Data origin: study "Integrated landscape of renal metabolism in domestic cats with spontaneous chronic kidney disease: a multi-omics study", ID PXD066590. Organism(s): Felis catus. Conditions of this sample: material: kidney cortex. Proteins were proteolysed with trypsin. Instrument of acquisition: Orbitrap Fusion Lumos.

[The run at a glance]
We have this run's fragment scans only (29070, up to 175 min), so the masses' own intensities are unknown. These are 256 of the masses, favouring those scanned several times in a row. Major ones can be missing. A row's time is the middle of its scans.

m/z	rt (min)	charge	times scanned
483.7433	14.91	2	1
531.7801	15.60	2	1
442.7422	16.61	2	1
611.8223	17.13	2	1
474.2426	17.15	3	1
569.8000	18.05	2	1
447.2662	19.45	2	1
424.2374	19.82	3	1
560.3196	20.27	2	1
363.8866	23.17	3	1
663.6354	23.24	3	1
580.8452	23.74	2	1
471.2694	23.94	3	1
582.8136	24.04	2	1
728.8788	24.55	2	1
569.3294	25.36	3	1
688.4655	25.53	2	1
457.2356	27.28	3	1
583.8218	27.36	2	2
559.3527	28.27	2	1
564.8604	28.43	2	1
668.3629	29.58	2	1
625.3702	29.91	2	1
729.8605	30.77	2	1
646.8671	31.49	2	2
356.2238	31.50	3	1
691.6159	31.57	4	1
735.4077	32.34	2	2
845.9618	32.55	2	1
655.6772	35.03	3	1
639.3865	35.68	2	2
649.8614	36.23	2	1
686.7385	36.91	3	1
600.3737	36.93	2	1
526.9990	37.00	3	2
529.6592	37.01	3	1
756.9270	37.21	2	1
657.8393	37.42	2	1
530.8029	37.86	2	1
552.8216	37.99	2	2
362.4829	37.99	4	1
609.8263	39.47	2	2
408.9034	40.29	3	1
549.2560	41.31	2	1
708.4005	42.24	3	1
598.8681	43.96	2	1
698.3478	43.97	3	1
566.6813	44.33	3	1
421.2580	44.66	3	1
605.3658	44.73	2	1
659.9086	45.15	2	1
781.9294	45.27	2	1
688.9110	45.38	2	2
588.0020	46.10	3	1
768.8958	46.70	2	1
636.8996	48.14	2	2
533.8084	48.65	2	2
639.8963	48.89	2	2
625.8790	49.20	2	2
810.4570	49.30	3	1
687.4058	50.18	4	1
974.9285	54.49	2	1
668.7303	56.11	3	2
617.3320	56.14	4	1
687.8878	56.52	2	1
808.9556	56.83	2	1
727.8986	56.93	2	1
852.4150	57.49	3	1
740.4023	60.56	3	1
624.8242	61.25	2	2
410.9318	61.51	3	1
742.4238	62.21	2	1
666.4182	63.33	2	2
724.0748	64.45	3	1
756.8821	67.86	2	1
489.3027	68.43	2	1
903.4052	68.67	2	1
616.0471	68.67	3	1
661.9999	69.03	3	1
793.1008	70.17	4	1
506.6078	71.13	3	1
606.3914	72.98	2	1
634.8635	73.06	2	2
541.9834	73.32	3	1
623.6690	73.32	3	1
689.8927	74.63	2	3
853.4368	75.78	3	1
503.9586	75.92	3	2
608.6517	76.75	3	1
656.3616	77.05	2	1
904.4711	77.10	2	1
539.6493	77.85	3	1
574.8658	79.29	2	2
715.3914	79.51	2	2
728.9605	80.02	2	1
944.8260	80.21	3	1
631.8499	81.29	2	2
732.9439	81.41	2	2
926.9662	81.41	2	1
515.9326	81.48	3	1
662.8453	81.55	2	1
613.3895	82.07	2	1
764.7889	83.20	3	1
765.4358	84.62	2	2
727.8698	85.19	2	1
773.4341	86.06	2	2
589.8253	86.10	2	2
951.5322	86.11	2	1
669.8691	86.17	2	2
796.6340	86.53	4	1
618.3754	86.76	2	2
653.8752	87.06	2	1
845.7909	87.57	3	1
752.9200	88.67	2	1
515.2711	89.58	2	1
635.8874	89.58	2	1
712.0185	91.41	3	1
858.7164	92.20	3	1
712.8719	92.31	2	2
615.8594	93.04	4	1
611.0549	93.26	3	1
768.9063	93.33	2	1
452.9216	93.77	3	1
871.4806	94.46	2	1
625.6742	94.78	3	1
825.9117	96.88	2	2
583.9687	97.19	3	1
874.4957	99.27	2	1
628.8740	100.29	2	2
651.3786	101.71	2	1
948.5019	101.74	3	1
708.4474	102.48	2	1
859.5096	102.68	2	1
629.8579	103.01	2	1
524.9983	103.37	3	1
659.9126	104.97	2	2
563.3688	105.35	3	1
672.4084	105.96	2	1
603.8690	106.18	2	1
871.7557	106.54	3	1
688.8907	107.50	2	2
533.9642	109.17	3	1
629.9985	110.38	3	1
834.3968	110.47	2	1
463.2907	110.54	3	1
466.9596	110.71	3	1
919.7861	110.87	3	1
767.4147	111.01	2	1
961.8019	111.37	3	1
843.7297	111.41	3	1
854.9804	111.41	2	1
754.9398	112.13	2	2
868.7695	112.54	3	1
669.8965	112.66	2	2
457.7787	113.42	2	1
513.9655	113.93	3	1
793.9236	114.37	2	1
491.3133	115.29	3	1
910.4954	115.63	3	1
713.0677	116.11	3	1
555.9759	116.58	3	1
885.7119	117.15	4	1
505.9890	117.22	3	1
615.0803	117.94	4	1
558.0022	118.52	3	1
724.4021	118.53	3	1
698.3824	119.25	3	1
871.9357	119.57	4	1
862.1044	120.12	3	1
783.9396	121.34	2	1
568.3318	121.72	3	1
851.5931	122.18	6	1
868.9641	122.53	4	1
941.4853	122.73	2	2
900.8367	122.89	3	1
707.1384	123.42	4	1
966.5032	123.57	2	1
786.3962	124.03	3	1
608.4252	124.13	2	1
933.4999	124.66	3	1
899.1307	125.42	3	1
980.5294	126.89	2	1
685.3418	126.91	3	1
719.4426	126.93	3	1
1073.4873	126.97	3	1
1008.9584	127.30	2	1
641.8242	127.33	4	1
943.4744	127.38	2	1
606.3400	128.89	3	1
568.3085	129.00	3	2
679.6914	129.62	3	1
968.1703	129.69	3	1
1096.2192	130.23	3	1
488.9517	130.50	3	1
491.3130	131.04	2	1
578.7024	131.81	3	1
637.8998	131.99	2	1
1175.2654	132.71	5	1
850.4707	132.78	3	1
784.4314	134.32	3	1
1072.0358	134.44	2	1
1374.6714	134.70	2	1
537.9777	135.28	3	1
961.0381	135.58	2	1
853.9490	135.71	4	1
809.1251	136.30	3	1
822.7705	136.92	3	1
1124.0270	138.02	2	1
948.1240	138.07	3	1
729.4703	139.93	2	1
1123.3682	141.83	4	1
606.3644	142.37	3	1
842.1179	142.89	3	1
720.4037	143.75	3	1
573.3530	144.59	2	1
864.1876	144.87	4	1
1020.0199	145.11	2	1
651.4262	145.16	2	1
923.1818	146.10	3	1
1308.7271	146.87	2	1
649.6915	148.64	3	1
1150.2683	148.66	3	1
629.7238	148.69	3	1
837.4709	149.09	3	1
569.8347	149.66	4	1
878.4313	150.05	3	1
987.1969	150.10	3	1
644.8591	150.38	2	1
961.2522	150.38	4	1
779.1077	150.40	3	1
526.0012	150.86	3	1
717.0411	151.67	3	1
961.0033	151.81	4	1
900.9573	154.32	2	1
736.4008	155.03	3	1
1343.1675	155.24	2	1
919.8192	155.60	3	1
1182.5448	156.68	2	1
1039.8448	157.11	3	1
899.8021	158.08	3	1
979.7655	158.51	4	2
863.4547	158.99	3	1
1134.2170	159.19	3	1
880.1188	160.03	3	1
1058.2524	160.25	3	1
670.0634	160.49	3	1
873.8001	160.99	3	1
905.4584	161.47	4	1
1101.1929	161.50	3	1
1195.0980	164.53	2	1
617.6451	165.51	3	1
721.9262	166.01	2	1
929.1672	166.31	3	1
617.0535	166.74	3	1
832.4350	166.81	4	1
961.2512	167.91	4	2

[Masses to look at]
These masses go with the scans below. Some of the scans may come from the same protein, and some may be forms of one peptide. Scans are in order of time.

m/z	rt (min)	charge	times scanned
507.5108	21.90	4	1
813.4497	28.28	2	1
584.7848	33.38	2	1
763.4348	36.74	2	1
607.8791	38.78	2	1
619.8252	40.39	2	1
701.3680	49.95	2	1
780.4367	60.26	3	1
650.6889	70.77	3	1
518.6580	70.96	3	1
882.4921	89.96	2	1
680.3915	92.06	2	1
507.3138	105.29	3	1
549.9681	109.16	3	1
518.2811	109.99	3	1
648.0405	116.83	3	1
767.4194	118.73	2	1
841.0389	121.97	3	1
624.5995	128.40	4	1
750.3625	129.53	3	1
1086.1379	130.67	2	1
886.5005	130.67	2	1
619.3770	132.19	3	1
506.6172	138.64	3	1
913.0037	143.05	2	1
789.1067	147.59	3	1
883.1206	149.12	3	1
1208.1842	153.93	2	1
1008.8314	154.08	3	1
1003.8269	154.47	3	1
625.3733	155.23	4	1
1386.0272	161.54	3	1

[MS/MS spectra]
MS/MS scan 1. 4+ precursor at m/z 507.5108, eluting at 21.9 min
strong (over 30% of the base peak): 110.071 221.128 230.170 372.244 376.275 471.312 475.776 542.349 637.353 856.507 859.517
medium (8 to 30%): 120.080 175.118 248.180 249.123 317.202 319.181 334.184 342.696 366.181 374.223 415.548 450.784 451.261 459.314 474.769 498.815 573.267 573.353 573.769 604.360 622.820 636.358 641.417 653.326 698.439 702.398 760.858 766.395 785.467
ID: (tmt)-AAVAAGNHHADM(ox)EMK(tmt) (0.95)
Fragment assignments: 110.071 -> immonium H; 230.170 -> whole tag; 372.244 -> b2; 376.275 -> y1; 415.548 -> b11+++; 471.312 -> b3; 542.349 -> b4; 622.820 -> b11++; 636.358 -> y3; 760.858 -> b13++

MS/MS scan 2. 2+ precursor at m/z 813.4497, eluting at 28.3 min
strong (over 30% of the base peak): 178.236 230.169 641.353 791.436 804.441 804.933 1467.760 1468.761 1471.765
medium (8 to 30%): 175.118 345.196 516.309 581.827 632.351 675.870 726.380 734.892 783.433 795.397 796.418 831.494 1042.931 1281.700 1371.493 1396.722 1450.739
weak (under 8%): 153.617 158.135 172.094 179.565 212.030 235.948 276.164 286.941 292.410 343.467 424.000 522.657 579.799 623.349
ID: (tmt)-DK(tmt)EISMTSTR (0.99)
Fragment assignments: 175.118 -> y1; 230.169 -> whole tag; 276.164 -> y2; 345.196 -> b1; 516.309 -> b5++; 581.827 -> b6++; 623.349 -> b7-H2O++; 632.351 -> b7++; 641.353 -> y9++; 675.870 -> b8++; 795.397 -> y7; 804.441 -> prec-H2O++; 804.933 -> prec-NH3++; 831.494 -> b3; 1281.700 -> y9

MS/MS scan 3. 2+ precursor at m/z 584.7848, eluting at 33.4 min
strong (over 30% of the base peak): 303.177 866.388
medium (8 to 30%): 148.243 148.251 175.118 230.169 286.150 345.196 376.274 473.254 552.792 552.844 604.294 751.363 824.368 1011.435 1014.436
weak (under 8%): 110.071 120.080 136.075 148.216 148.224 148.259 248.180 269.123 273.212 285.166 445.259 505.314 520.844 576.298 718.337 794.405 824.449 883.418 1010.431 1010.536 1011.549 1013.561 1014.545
ID: (tmt)-DQMFDQR (0.98)
Fragment assignments: 120.080 -> immonium F; 175.118 -> y1; 230.169 -> whole tag; 285.166 -> y2-H2O; 286.150 -> y2-NH3; 303.177 -> y2; 345.196 -> b1; 445.259 -> a2; 473.254 -> b2; 576.298 -> a3; 604.294 -> b3; 751.363 -> b4; 824.368 -> y6; 866.388 -> b5

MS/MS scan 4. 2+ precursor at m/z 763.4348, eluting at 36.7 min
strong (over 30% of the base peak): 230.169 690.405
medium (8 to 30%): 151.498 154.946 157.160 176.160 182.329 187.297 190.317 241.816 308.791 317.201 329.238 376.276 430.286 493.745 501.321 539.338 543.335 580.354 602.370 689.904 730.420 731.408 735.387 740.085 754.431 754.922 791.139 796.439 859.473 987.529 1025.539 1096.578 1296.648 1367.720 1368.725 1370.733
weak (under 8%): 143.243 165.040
ID: (tmt)-SLATQEQYK(tmt) (0.99)
Fragment assignments: 230.169 -> whole tag; 317.201 -> b1; 376.276 -> y1; 430.286 -> b2; 501.321 -> b3; 539.338 -> y2; 602.370 -> b4; 730.420 -> b5; 754.431 -> prec-H2O++; 754.922 -> prec-NH3++; 796.439 -> y4; 859.473 -> b6; 987.529 -> b7; 1025.539 -> y6; 1096.578 -> y7

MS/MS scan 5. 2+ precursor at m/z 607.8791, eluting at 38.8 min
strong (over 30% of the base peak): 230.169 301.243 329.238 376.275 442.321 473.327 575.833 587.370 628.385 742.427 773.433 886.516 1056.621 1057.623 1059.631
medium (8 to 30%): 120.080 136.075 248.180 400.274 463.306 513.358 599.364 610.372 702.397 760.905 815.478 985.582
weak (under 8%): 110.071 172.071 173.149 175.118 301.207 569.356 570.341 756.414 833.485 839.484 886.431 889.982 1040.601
ID: (tmt)-VLADNPK(tmt) (0.99)
Fragment assignments: 230.169 -> whole tag; 301.243 -> a1; 329.238 -> b1; 376.275 -> y1; 442.321 -> b2; 473.327 -> y2; 513.358 -> b3; 569.356 -> y3-H2O; 570.341 -> y3-NH3; 587.370 -> y3; 599.364 -> prec-NH3++; 610.372 -> b4-H2O; 628.385 -> b4; 702.397 -> y4; 742.427 -> b5; 756.414 -> y5-NH3; 773.433 -> y5; 839.484 -> b6; 886.516 -> y6

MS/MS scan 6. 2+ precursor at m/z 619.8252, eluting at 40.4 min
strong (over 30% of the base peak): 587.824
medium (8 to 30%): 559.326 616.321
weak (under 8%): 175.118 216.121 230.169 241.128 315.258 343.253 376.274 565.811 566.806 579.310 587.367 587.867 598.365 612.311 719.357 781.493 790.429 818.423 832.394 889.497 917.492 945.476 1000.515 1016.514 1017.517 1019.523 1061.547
ID: (tmt)-LTDC(cam)VVM(ox)R (0.70); else (tmt)-ITDC(cam)VVM(ox)R (0.30)
These differ only by I and L, which have the same mass.
Fragment assignments under the best match: 175.118 -> y1; 230.169 -> whole tag; 315.258 -> a1; 343.253 -> b1; 559.326 -> b3; 587.824 -> prec-CH4SO++; 616.321 -> y5-CH4SO; 719.357 -> b4; 790.429 -> a5; 818.423 -> b5; 832.394 -> y7-CH4SO; 889.497 -> a6; 917.492 -> b6

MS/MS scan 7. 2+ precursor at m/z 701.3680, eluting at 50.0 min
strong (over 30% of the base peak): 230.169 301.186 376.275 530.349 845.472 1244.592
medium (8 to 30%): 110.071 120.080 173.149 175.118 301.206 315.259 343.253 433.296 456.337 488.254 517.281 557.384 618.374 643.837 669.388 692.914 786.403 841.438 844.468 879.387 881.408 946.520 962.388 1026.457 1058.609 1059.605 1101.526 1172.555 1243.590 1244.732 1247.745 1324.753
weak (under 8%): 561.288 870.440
ID: (tmt)-AMESC(cam)AFK(tmt) (0.95)
Fragment assignments: 120.080 -> immonium F; 230.169 -> whole tag; 301.206 -> b1; 376.275 -> y1; 561.288 -> b3; 841.438 -> y5; 879.387 -> b6; 1026.457 -> b7; 1101.526 -> y7

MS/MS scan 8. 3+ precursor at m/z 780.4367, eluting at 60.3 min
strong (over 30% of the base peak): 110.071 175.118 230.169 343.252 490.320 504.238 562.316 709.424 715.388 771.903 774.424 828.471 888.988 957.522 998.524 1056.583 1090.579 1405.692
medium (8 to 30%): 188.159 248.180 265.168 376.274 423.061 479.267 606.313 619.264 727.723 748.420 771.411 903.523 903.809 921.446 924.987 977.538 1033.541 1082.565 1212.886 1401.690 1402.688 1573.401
ID: (tmt)-LFVGGIK(tmt)EDTEEHHLR via the M+1 peak (0.55); else (tmt)-IFVGGIK(tmt)EDTEEHHLR via the M+1 peak (0.30)
These differ only by I and L, which have the same mass.
Fragment assignments under the best match: 110.071 -> immonium H; 175.118 -> y1; 230.169 -> whole tag; 343.252 -> b1; 490.320 -> b2; 562.316 -> y4; 709.424 -> b9++; 774.424 -> prec-NH3+++; 888.988 -> b12++; 921.446 -> y7; 924.987 -> y14++; 957.522 -> b13++; 998.524 -> y15++

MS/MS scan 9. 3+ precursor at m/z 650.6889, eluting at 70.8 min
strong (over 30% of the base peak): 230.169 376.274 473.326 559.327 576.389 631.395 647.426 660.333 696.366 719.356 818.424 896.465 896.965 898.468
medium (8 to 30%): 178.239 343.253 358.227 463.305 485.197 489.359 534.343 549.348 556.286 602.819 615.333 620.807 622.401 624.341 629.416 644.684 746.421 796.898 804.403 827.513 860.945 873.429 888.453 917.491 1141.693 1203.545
ID: (tmt)-LTDC(cam)VVMRDPASK(tmt) (0.99)
Fragment assignments: 230.169 -> whole tag; 343.253 -> b1; 376.274 -> y1; 463.305 -> y2; 534.343 -> y3; 559.327 -> b3; 602.819 -> b8++; 631.395 -> y4; 644.684 -> prec-H2O+++; 660.333 -> b9++; 696.366 -> y10++; 719.356 -> b4; 746.421 -> y5; 804.403 -> y12++; 818.424 -> b5; 917.491 -> b6

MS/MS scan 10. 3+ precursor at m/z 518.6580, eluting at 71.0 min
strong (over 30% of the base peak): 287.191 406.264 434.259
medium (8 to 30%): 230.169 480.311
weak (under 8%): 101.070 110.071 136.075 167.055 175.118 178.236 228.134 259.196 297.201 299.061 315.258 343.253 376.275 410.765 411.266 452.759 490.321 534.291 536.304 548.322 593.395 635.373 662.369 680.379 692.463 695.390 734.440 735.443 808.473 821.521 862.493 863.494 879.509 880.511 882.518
ID: (tmt)-LHIVQVVC(cam)K(tmt) (0.99)
Fragment assignments: 101.070 -> immonium Q; 110.071 -> immonium H; 230.169 -> whole tag; 297.201 -> b3++; 315.258 -> a1; 343.253 -> b1; 376.275 -> y1; 410.765 -> b5++; 480.311 -> b2; 536.304 -> y2; 593.395 -> b3; 635.373 -> y3; 692.463 -> b4; 734.440 -> y4; 862.493 -> y5

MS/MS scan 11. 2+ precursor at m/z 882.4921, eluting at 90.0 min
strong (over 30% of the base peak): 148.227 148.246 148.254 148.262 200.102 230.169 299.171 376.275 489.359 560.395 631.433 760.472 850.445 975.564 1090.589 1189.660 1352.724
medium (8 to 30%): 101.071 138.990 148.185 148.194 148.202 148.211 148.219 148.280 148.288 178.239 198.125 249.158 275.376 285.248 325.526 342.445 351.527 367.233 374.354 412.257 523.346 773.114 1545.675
ID: QAVLYVDSQEAALK(tmt) (0.98)
Fragment assignments: 101.071 -> a1; 200.102 -> b2; 230.169 -> whole tag; 299.171 -> b3; 376.275 -> y1; 412.257 -> b4; 489.359 -> y2; 560.395 -> y3; 631.433 -> y4; 760.472 -> y5; 975.564 -> y7; 1090.589 -> y8; 1189.660 -> y9; 1352.724 -> y10

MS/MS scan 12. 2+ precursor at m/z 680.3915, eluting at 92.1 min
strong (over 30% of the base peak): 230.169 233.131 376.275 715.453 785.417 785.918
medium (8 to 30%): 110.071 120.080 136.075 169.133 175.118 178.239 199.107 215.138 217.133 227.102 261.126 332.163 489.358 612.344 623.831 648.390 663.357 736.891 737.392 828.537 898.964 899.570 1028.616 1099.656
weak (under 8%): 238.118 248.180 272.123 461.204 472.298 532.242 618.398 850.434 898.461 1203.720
ID: M(ox)IAEALPELK(tmt) (0.99)
Fragment assignments: 199.107 -> int PE-CO; 227.102 -> int PE; 230.169 -> whole tag; 233.131 -> a2; 261.126 -> b2; 272.123 -> int AEA; 332.163 -> b3; 376.275 -> y1; 461.204 -> b4; 489.358 -> y2; 532.242 -> b5; 618.398 -> y3; 648.390 -> prec-CH4SO++; 715.453 -> y4; 828.537 -> y5; 899.570 -> y6; 1028.616 -> y7; 1099.656 -> y8

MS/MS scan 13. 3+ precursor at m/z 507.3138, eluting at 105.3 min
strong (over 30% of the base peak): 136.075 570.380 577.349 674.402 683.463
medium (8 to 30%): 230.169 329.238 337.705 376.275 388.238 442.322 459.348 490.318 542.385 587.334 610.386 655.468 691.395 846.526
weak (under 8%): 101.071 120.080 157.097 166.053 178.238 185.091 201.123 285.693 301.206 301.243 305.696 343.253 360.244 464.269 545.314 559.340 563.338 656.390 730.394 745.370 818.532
ID: (tmt)-VLQLYPSNK(tmt) (0.99)
Fragment assignments: 101.071 -> immonium Q; 136.075 -> immonium Y; 157.097 -> int PS-CO; 185.091 -> int PS; 230.169 -> whole tag; 301.243 -> a1; 329.238 -> b1; 337.705 -> y4++; 376.275 -> y1; 442.322 -> b2; 490.318 -> y2; 542.385 -> a3; 559.340 -> y3-H2O; 570.380 -> b3; 577.349 -> y3; 655.468 -> a4; 656.390 -> y4-H2O; 674.402 -> y4; 683.463 -> b4; 818.532 -> a5; 846.526 -> b5

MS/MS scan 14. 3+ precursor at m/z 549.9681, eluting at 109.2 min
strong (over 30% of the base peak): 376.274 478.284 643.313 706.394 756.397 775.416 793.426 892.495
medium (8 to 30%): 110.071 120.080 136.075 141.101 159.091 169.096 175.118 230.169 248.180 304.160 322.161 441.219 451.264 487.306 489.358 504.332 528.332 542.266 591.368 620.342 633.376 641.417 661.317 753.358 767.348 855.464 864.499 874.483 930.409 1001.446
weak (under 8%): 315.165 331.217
ID: (tmt)-TFLDSVLTTHER (0.99)
Fragment assignments: 110.071 -> immonium H; 120.080 -> immonium F; 175.118 -> y1; 230.169 -> whole tag; 304.160 -> y2; 322.161 -> y5++; 331.217 -> b1; 441.219 -> y3; 478.284 -> b2; 542.266 -> y4; 591.368 -> b3; 643.313 -> y5; 706.394 -> b4; 756.397 -> y6; 775.416 -> b5-H2O; 793.426 -> b5; 855.464 -> y7; 864.499 -> a6; 874.483 -> b6-H2O; 892.495 -> b6

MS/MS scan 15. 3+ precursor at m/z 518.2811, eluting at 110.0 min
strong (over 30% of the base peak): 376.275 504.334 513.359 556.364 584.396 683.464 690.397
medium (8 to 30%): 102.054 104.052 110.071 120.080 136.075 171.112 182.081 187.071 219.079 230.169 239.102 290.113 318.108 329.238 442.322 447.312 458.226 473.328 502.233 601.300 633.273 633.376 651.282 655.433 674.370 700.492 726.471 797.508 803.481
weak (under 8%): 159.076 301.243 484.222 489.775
ID: MSMSTLVLGEGAK(tmt) (0.99)
Fragment assignments: 102.054 -> immonium E; 104.052 -> immonium M; 159.076 -> int GE-CO; 171.112 -> int LG; 187.071 -> int GE; 219.079 -> b2; 230.169 -> whole tag; 376.275 -> y1; 447.312 -> y2; 504.334 -> y3; 633.273 -> b6-H2O; 633.376 -> y4; 651.282 -> b6; 690.397 -> y5; 803.481 -> y6

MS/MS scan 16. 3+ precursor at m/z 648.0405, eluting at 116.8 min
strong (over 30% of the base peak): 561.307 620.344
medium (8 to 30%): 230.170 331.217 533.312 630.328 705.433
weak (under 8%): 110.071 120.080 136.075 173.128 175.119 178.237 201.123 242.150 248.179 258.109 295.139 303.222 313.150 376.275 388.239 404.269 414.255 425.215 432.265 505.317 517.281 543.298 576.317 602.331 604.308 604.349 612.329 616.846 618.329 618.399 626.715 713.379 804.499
ID: IQEQLTPSQIVSLEK(tmt) (0.90)
Fragment assignments: 230.170 -> whole tag; 242.150 -> b2; 376.275 -> y1; 505.317 -> y2; 612.329 -> b5; 618.399 -> y3; 705.433 -> y4; 713.379 -> b6; 804.499 -> y5

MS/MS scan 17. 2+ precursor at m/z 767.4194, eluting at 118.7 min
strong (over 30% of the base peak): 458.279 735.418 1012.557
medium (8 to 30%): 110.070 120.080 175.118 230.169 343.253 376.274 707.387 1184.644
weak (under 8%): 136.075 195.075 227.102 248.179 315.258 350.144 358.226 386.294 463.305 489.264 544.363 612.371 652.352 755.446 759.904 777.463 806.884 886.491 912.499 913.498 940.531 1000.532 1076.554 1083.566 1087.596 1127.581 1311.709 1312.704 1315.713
ID: (tmt)-IDPSIMGGM(ox)IVR (0.98)
Fragment assignments: 175.118 -> y1; 230.169 -> whole tag; 315.258 -> a1; 343.253 -> b1; 458.279 -> b2; 735.418 -> prec-CH4SO++; 755.446 -> b5; 886.491 -> b6; 1000.532 -> b8; 1012.557 -> y10-CH4SO; 1076.554 -> y10; 1083.566 -> b9-CH4SO; 1127.581 -> y11-CH4SO

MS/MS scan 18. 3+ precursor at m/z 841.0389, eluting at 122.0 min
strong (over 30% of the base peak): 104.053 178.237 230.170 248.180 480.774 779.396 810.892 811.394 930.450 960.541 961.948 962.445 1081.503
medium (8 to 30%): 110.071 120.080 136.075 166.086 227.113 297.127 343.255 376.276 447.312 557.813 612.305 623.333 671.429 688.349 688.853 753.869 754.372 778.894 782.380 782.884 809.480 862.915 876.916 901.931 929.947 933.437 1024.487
ID: (tmt)-EEK(tmt)DPGM(ox)GGMGGMGGGMGGGMF (0.55); else (tmt)-EEK(tmt)DPGMGGM(ox)GGMGGGMGGGMF (0.35)
The doubt is over which residue is modified.
Fragment assignments under the best match: 104.053 -> immonium M; 120.080 -> immonium F; 166.086 -> y1; 230.170 -> whole tag; 297.127 -> y2; 480.774 -> b4++; 557.813 -> b6++; 688.349 -> b9++; 688.853 -> b9++ iso1; 753.869 -> b10++; 782.380 -> b11++; 782.884 -> b11++ iso1; 810.892 -> b12++; 811.394 -> b12++ iso1; 933.437 -> b15++; 960.541 -> b4; 961.948 -> b16++

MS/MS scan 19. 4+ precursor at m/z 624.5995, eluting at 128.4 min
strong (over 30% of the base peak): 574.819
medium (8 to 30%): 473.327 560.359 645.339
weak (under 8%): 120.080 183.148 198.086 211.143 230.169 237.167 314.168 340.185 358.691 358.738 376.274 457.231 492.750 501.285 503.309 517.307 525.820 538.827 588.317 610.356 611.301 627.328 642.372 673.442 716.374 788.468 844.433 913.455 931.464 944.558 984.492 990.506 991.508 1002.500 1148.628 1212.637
ID: (tmt)-AAESGAQSAPLPLEGVDISPK(tmt) (0.99)
Fragment assignments: 230.169 -> whole tag; 237.167 -> y2++; 340.185 -> int PLE; 376.274 -> y1; 473.327 -> y2; 501.285 -> b3; 560.359 -> y3; 588.317 -> b4; 611.301 -> int PLEGVD; 627.328 -> b5-H2O; 642.372 -> y10++; 645.339 -> b5; 673.442 -> y4; 716.374 -> b6; 788.468 -> y5; 844.433 -> b7; 913.455 -> b8-H2O; 931.464 -> b8; 944.558 -> y7; 984.492 -> b9-H2O; 1002.500 -> b9; 1212.637 -> b11

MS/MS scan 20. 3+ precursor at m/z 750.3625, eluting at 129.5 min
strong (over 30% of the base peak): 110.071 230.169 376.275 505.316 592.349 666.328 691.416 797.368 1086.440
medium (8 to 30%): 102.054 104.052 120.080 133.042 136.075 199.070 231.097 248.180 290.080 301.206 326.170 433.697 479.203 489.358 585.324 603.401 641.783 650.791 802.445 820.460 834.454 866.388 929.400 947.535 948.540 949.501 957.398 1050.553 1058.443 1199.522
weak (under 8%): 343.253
ID: (tmt)-AYSDMC(cam)ELTEEVSEK(tmt) (0.99)
Fragment assignments: 102.054 -> immonium E; 104.052 -> immonium M; 133.042 -> immonium C(cam); 136.075 -> immonium Y; 230.169 -> whole tag; 231.097 -> int TE; 290.080 -> int C(cam)E; 301.206 -> b1; 376.275 -> y1; 505.316 -> y2; 592.349 -> y3; 666.328 -> b4; 691.416 -> y4; 797.368 -> b5; 802.445 -> y5-H2O; 820.460 -> y5; 929.400 -> a6; 949.501 -> y6; 957.398 -> b6; 1050.553 -> y7; 1058.443 -> a7; 1086.440 -> b7; 1199.522 -> b8

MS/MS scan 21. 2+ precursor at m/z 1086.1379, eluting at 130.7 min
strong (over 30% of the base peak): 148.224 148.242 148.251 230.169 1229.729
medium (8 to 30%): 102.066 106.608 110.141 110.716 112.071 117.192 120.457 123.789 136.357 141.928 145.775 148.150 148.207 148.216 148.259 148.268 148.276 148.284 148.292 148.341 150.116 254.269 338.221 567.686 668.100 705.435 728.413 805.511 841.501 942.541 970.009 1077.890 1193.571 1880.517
Relative to scan 16, this peptide measures about 229.16 Da heavier. Shared peaks include scan 16's y4. Shifted by that mass: that scan's b5 to 841.501, b6 to 942.541.
ID: (tmt)-IQEQLTPSQIVSLEK(tmt) (0.90)
Fragment assignments: 230.169 -> whole tag; 705.435 -> y4; 728.413 -> b4; 841.501 -> b5; 942.541 -> b6; 1229.729 -> y9

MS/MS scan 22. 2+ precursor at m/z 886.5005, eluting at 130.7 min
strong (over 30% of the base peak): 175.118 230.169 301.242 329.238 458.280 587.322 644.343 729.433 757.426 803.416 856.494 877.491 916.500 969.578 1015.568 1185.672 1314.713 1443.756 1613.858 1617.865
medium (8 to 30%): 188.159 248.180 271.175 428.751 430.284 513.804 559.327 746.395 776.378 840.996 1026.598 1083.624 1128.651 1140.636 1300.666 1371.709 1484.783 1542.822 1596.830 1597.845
ID: (tmt)-VEEGIVLGGGC(cam)ALLR (0.99)
Fragment assignments: 175.118 -> y1; 230.169 -> whole tag; 271.175 -> y2-NH3; 301.242 -> a1; 329.238 -> b1; 430.284 -> a2; 458.280 -> b2; 559.327 -> a3; 587.322 -> b3; 644.343 -> b4; 729.433 -> a5; 746.395 -> y7; 757.426 -> b5; 803.416 -> y8; 856.494 -> b6; 877.491 -> prec-H2O++; 916.500 -> y9; 969.578 -> b7; 1015.568 -> y10; 1026.598 -> b8; 1083.624 -> b9; 1128.651 -> y11; 1140.636 -> b10; 1185.672 -> y12; 1300.666 -> b11; 1314.713 -> y13; 1371.709 -> b12; 1443.756 -> y14; 1484.783 -> b13

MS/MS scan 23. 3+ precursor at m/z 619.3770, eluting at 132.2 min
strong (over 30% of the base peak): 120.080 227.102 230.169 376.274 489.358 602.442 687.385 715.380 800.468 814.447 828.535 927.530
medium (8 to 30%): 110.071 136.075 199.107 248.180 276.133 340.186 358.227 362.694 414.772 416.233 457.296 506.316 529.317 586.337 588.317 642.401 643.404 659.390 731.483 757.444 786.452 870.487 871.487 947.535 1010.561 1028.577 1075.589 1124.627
ID: (tmt)-QVEEVLTPEILK(tmt) (0.99)
Fragment assignments: 199.107 -> int TP; 227.102 -> int PE; 230.169 -> whole tag; 340.186 -> int PEI; 358.227 -> b1; 376.274 -> y1; 414.772 -> y5++; 457.296 -> b2; 489.358 -> y2; 586.337 -> b3; 602.442 -> y3; 687.385 -> a4; 715.380 -> b4; 731.483 -> y4; 786.452 -> a5; 814.447 -> b5; 828.535 -> y5; 927.530 -> b6; 1010.561 -> b7-H2O; 1028.577 -> b7

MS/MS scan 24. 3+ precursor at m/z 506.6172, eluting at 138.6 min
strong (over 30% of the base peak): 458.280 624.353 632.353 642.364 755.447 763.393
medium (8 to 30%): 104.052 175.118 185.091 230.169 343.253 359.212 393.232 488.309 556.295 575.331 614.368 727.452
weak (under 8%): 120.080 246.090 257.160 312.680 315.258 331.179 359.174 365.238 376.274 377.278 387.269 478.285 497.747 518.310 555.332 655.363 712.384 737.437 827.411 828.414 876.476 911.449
Against scan 17, this peptide measures about 15.99 Da lighter. Recurring here: that scan's b1, b2, b5 and y1.
ID: (tmt)-IDPSIMGGMIVR (0.99)
Fragment assignments: 104.052 -> immonium M; 175.118 -> y1; 185.091 -> int PS; 230.169 -> whole tag; 246.090 -> int MGG; 257.160 -> y2-NH3; 315.258 -> a1; 343.253 -> b1; 359.174 -> int IMGG; 387.269 -> y3; 458.280 -> b2; 518.310 -> y4; 555.332 -> b3; 575.331 -> y5; 614.368 -> a4; 624.353 -> b4-H2O; 632.353 -> y6; 642.364 -> b4; 727.452 -> a5; 737.437 -> b5-H2O; 755.447 -> b5; 763.393 -> y7; 876.476 -> y8

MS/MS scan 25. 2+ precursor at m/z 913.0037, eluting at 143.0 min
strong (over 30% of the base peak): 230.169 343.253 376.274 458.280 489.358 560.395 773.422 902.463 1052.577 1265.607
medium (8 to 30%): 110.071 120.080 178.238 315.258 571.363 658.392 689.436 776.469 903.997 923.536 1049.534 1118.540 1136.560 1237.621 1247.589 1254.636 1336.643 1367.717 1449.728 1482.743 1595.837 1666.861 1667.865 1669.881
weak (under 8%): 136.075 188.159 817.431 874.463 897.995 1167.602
ID: (tmt)-LDISDEFSEAIK(tmt) (0.99)
Fragment assignments: 120.080 -> immonium F; 230.169 -> whole tag; 315.258 -> a1; 343.253 -> b1; 376.274 -> y1; 458.280 -> b2; 489.358 -> y2; 560.395 -> y3; 571.363 -> b3; 658.392 -> b4; 689.436 -> y4; 773.422 -> b5; 776.469 -> y5; 874.463 -> a6; 902.463 -> b6; 903.997 -> prec-H2O++; 923.536 -> y6; 1049.534 -> b7; 1052.577 -> y7; 1136.560 -> b8; 1167.602 -> y8; 1237.621 -> y9-NH3; 1247.589 -> b9-H2O; 1254.636 -> y9; 1265.607 -> b9; 1336.643 -> b10; 1367.717 -> y10; 1449.728 -> b11; 1482.743 -> y11

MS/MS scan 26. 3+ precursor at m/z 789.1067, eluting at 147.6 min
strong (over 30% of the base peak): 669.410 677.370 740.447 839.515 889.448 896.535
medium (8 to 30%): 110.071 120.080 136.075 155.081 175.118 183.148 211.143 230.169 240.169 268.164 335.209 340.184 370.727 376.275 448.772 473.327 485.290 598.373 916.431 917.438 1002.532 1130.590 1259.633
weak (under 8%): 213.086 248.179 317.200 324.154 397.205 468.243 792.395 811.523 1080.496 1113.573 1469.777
ID: (tmt)-SPALAAVGPIEQLPDFNQIR (0.99)
Fragment assignments: 120.080 -> immonium F; 155.081 -> int GP; 175.118 -> y1; 183.148 -> int PI-CO; 211.143 -> int PI; 213.086 -> int PD; 230.169 -> whole tag; 268.164 -> int GPI; 317.200 -> b1; 340.184 -> int PIE; 397.205 -> int GPIE; 468.243 -> int PIEQ; 485.290 -> b3; 598.373 -> b4; 669.410 -> b5; 677.370 -> y5; 740.447 -> b6; 792.395 -> y6; 811.523 -> a7; 839.515 -> b7; 889.448 -> y7; 896.535 -> b8; 1002.532 -> y8; 1113.573 -> y9-NH3; 1130.590 -> y9; 1259.633 -> y10; 1469.777 -> y12

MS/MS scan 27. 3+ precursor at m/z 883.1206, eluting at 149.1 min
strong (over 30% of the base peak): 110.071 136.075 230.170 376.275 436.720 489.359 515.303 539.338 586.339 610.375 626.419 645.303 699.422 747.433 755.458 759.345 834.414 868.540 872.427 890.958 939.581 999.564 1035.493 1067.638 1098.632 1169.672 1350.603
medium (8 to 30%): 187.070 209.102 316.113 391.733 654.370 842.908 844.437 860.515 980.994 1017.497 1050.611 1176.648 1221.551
ID: (tmt)-EGGGN(deam)NLYGEEMVQALEHLK(tmt) (0.95)
Fragment assignments: 110.071 -> immonium H; 136.075 -> immonium Y; 187.070 -> int GE; 230.170 -> whole tag; 316.113 -> int GEE; 376.275 -> y1; 489.359 -> y2; 626.419 -> y3; 645.303 -> b5; 755.458 -> y4; 759.345 -> b6; 844.437 -> a7; 868.540 -> y5; 872.427 -> b7; 939.581 -> y6; 1035.493 -> b8; 1050.611 -> y7-NH3; 1067.638 -> y7; 1221.551 -> b10; 1350.603 -> b11

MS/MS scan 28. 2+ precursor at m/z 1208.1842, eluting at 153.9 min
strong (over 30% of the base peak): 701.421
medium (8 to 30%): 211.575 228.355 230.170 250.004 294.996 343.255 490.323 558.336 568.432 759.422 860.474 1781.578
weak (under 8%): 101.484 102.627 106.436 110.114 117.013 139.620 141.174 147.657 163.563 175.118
ID: (tmt)-IFPGDTILETGEVIPPMK(tmt) (0.90)
Fragment assignments: 230.170 -> whole tag; 343.255 -> b1; 490.323 -> b2; 701.421 -> y4; 759.422 -> b5; 860.474 -> b6

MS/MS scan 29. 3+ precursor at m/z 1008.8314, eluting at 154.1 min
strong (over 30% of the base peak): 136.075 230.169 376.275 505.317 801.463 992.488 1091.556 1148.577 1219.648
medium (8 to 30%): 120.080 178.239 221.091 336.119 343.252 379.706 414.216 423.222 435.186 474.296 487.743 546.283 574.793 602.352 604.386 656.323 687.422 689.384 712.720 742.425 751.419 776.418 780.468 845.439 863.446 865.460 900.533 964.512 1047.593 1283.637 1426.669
ID: (tmt)-IMQSSSEVGYDAMLGDFVNM(ox)VEK(tmt) (0.99)
Fragment assignments: 120.080 -> immonium F; 136.075 -> immonium Y; 221.091 -> int GY; 230.169 -> whole tag; 336.119 -> int GYD; 343.252 -> b1; 376.275 -> y1; 435.186 -> int VGYD; 474.296 -> b2; 505.317 -> y2; 602.352 -> b3; 604.386 -> y3; 687.422 -> y4-CH4SO; 689.384 -> b4; 751.419 -> y4; 776.418 -> b5; 801.463 -> y5-CH4SO; 845.439 -> b6-H2O; 863.446 -> b6; 865.460 -> y5; 900.533 -> y6-CH4SO; 992.488 -> b7; 1091.556 -> b8; 1148.577 -> b9; 1219.648 -> y9-CH4SO; 1283.637 -> y9; 1426.669 -> b11

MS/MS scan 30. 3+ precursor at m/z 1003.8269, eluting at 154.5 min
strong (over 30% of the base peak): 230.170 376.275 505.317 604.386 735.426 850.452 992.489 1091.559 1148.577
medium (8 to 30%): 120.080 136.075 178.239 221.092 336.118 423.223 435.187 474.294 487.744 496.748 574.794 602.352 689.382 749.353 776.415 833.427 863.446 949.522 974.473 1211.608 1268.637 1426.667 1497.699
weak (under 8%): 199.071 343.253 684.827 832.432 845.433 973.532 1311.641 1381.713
Relative to scan 29, the neutral mass is about 15.01 Da lighter. Shared peaks include that scan's b6, b7, b8, b9, b11, y1, y2 and y3. Shifted by that mass: that scan's y5 to 850.452, y9 to 1268.637.
ID: (tmt)-IMQSSSEVGYDAMLGDFVN(deam)MVEK(tmt) (0.99)
Fragment assignments: 120.080 -> immonium F; 136.075 -> immonium Y; 221.092 -> int GY; 230.170 -> whole tag; 336.118 -> int GYD; 343.253 -> b1; 376.275 -> y1; 435.187 -> int VGYD; 474.294 -> b2; 505.317 -> y2; 602.352 -> b3; 604.386 -> y3; 689.382 -> b4; 735.426 -> y4; 776.415 -> b5; 833.427 -> y5-NH3; 845.433 -> b6-H2O; 850.452 -> y5; 863.446 -> b6; 949.522 -> y6; 974.473 -> b7-H2O; 992.489 -> b7; 1091.559 -> b8; 1148.577 -> b9; 1211.608 -> y8; 1268.637 -> y9; 1311.641 -> b10; 1381.713 -> y10; 1426.667 -> b11; 1497.699 -> b12

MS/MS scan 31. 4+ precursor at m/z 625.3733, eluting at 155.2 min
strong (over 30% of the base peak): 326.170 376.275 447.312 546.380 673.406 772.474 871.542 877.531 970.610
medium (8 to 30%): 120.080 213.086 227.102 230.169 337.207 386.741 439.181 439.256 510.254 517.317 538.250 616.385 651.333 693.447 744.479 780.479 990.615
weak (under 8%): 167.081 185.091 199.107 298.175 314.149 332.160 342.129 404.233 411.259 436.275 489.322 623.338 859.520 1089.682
ID: not identified

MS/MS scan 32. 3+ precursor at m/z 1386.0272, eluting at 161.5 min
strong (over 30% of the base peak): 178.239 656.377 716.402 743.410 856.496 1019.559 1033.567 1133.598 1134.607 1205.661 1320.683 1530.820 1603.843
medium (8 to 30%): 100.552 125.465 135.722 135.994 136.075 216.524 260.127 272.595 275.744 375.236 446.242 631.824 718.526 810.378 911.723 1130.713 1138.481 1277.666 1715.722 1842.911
ID: (tmt)-ESPLSLYNEELVSMNVQGNYEPIDATGFININSLR (0.90)
Fragment assignments: 136.075 -> immonium Y; 375.236 -> y3; 446.242 -> b2; 656.377 -> b4; 716.402 -> y6; 743.410 -> b5; 856.496 -> b6; 1019.559 -> b7; 1033.567 -> y9; 1133.598 -> b8; 1134.607 -> y10; 1205.661 -> y11; 1320.683 -> y12; 1530.820 -> y14; 1603.843 -> b12

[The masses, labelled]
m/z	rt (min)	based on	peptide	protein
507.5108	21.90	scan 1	(tmt)-AAVAAGNHHADM(ox)EMK(tmt)	FKBP4
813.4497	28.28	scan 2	(tmt)-DK(tmt)EISMTSTR	AMBP
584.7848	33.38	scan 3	(tmt)-DQMFDQR	FKBP4
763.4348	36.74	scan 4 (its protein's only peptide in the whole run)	(tmt)-SLATQEQYK(tmt)	NPC1 (rests on one peptide)
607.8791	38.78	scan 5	(tmt)-VLADNPK(tmt)	ECI1
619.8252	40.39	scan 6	(tmt)-LTDC(cam)VVM(ox)R (I or L uncertain)	HNRNPA2B1
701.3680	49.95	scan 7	(tmt)-AMESC(cam)AFK(tmt)	TIMM22
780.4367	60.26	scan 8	(tmt)-LFVGGIK(tmt)EDTEEHHLR via the M+1 peak (I or L uncertain)	HNRNPA2B1
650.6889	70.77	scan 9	(tmt)-LTDC(cam)VVMRDPASK(tmt)	HNRNPA2B1
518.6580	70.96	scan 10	(tmt)-LHIVQVVC(cam)K(tmt)	CLIC1
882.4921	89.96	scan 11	QAVLYVDSQEAALK(tmt)	CRYM
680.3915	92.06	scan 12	M(ox)IAEALPELK(tmt)	MDH2
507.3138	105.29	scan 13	(tmt)-VLQLYPSNK(tmt)	FKBP4
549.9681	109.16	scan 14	(tmt)-TFLDSVLTTHER	Mitochondrial ribosomal protein L48 (A0ABI8A5X3)
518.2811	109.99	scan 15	MSMSTLVLGEGAK(tmt)	AMBP
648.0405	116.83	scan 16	IQEQLTPSQIVSLEK(tmt)	TFAM
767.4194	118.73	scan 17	(tmt)-IDPSIMGGM(ox)IVR	ATP5PO
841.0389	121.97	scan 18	(tmt)-EEK(tmt)DPGM(ox)GGMGGMGGGMGGGMF (site uncertain)	60 kDa heat shock protein, mitochondrial (A0ABI7YC12)
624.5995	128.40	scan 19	(tmt)-AAESGAQSAPLPLEGVDISPK(tmt)	FKBP4
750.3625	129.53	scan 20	(tmt)-AYSDMC(cam)ELTEEVSEK(tmt)	RMDN3
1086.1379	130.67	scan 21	(tmt)-IQEQLTPSQIVSLEK(tmt)	TFAM
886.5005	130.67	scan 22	(tmt)-VEEGIVLGGGC(cam)ALLR	60 kDa heat shock protein, mitochondrial (A0ABI7YC12)
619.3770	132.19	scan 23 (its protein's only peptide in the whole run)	(tmt)-QVEEVLTPEILK(tmt)	SERPINA4 (rests on one peptide)
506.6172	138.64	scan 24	(tmt)-IDPSIMGGMIVR	ATP5PO
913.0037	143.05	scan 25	(tmt)-LDISDEFSEAIK(tmt)	EHD4
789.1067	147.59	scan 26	(tmt)-SPALAAVGPIEQLPDFNQIR	PMPCB
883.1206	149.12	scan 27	(tmt)-EGGGN(deam)NLYGEEMVQALEHLK(tmt)	GSS
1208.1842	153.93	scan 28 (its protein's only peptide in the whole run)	(tmt)-IFPGDTILETGEVIPPMK(tmt)	NDUFB6 (rests on one peptide)
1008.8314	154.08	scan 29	(tmt)-IMQSSSEVGYDAMLGDFVNM(ox)VEK(tmt)	60 kDa heat shock protein, mitochondrial (A0ABI7YC12)
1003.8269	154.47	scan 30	(tmt)-IMQSSSEVGYDAMLGDFVN(deam)MVEK(tmt)	60 kDa heat shock protein, mitochondrial (A0ABI7YC12)
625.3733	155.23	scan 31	not assigned	-
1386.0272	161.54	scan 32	(tmt)-ESPLSLYNEELVSMNVQGNYEPIDATGFININSLR	ASS1

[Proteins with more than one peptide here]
- Scans 1, 3, 13 and 19: 4 peptides of peptidylprolyl isomerase (FKBP4, A0ABI7Z705). These scans cover residues 8-28, 180-186, 379-387 and 427-441 of its 464 residues.
- Scans 2 and 15: 2 peptides of Protein AMBP (AMBP, E1CJT2). These scans cover residues 63-85 of its 352 residues.
- Scans 6, 8 and 9: 3 peptides of Heterogeneous nuclear ribonucleoproteins A2/B1 (HNRNPA2B1, A0ABI7XMU6). These scans cover residues 93-105 and 160-175 of its 399 residues.
- Scans 18, 22, 29 and 30: 3 peptides of 60 kDa heat shock protein, mitochondrial (A0ABI7YC12). These scans cover residues 422-436, 484-506 and 542-563 of its 563 residues.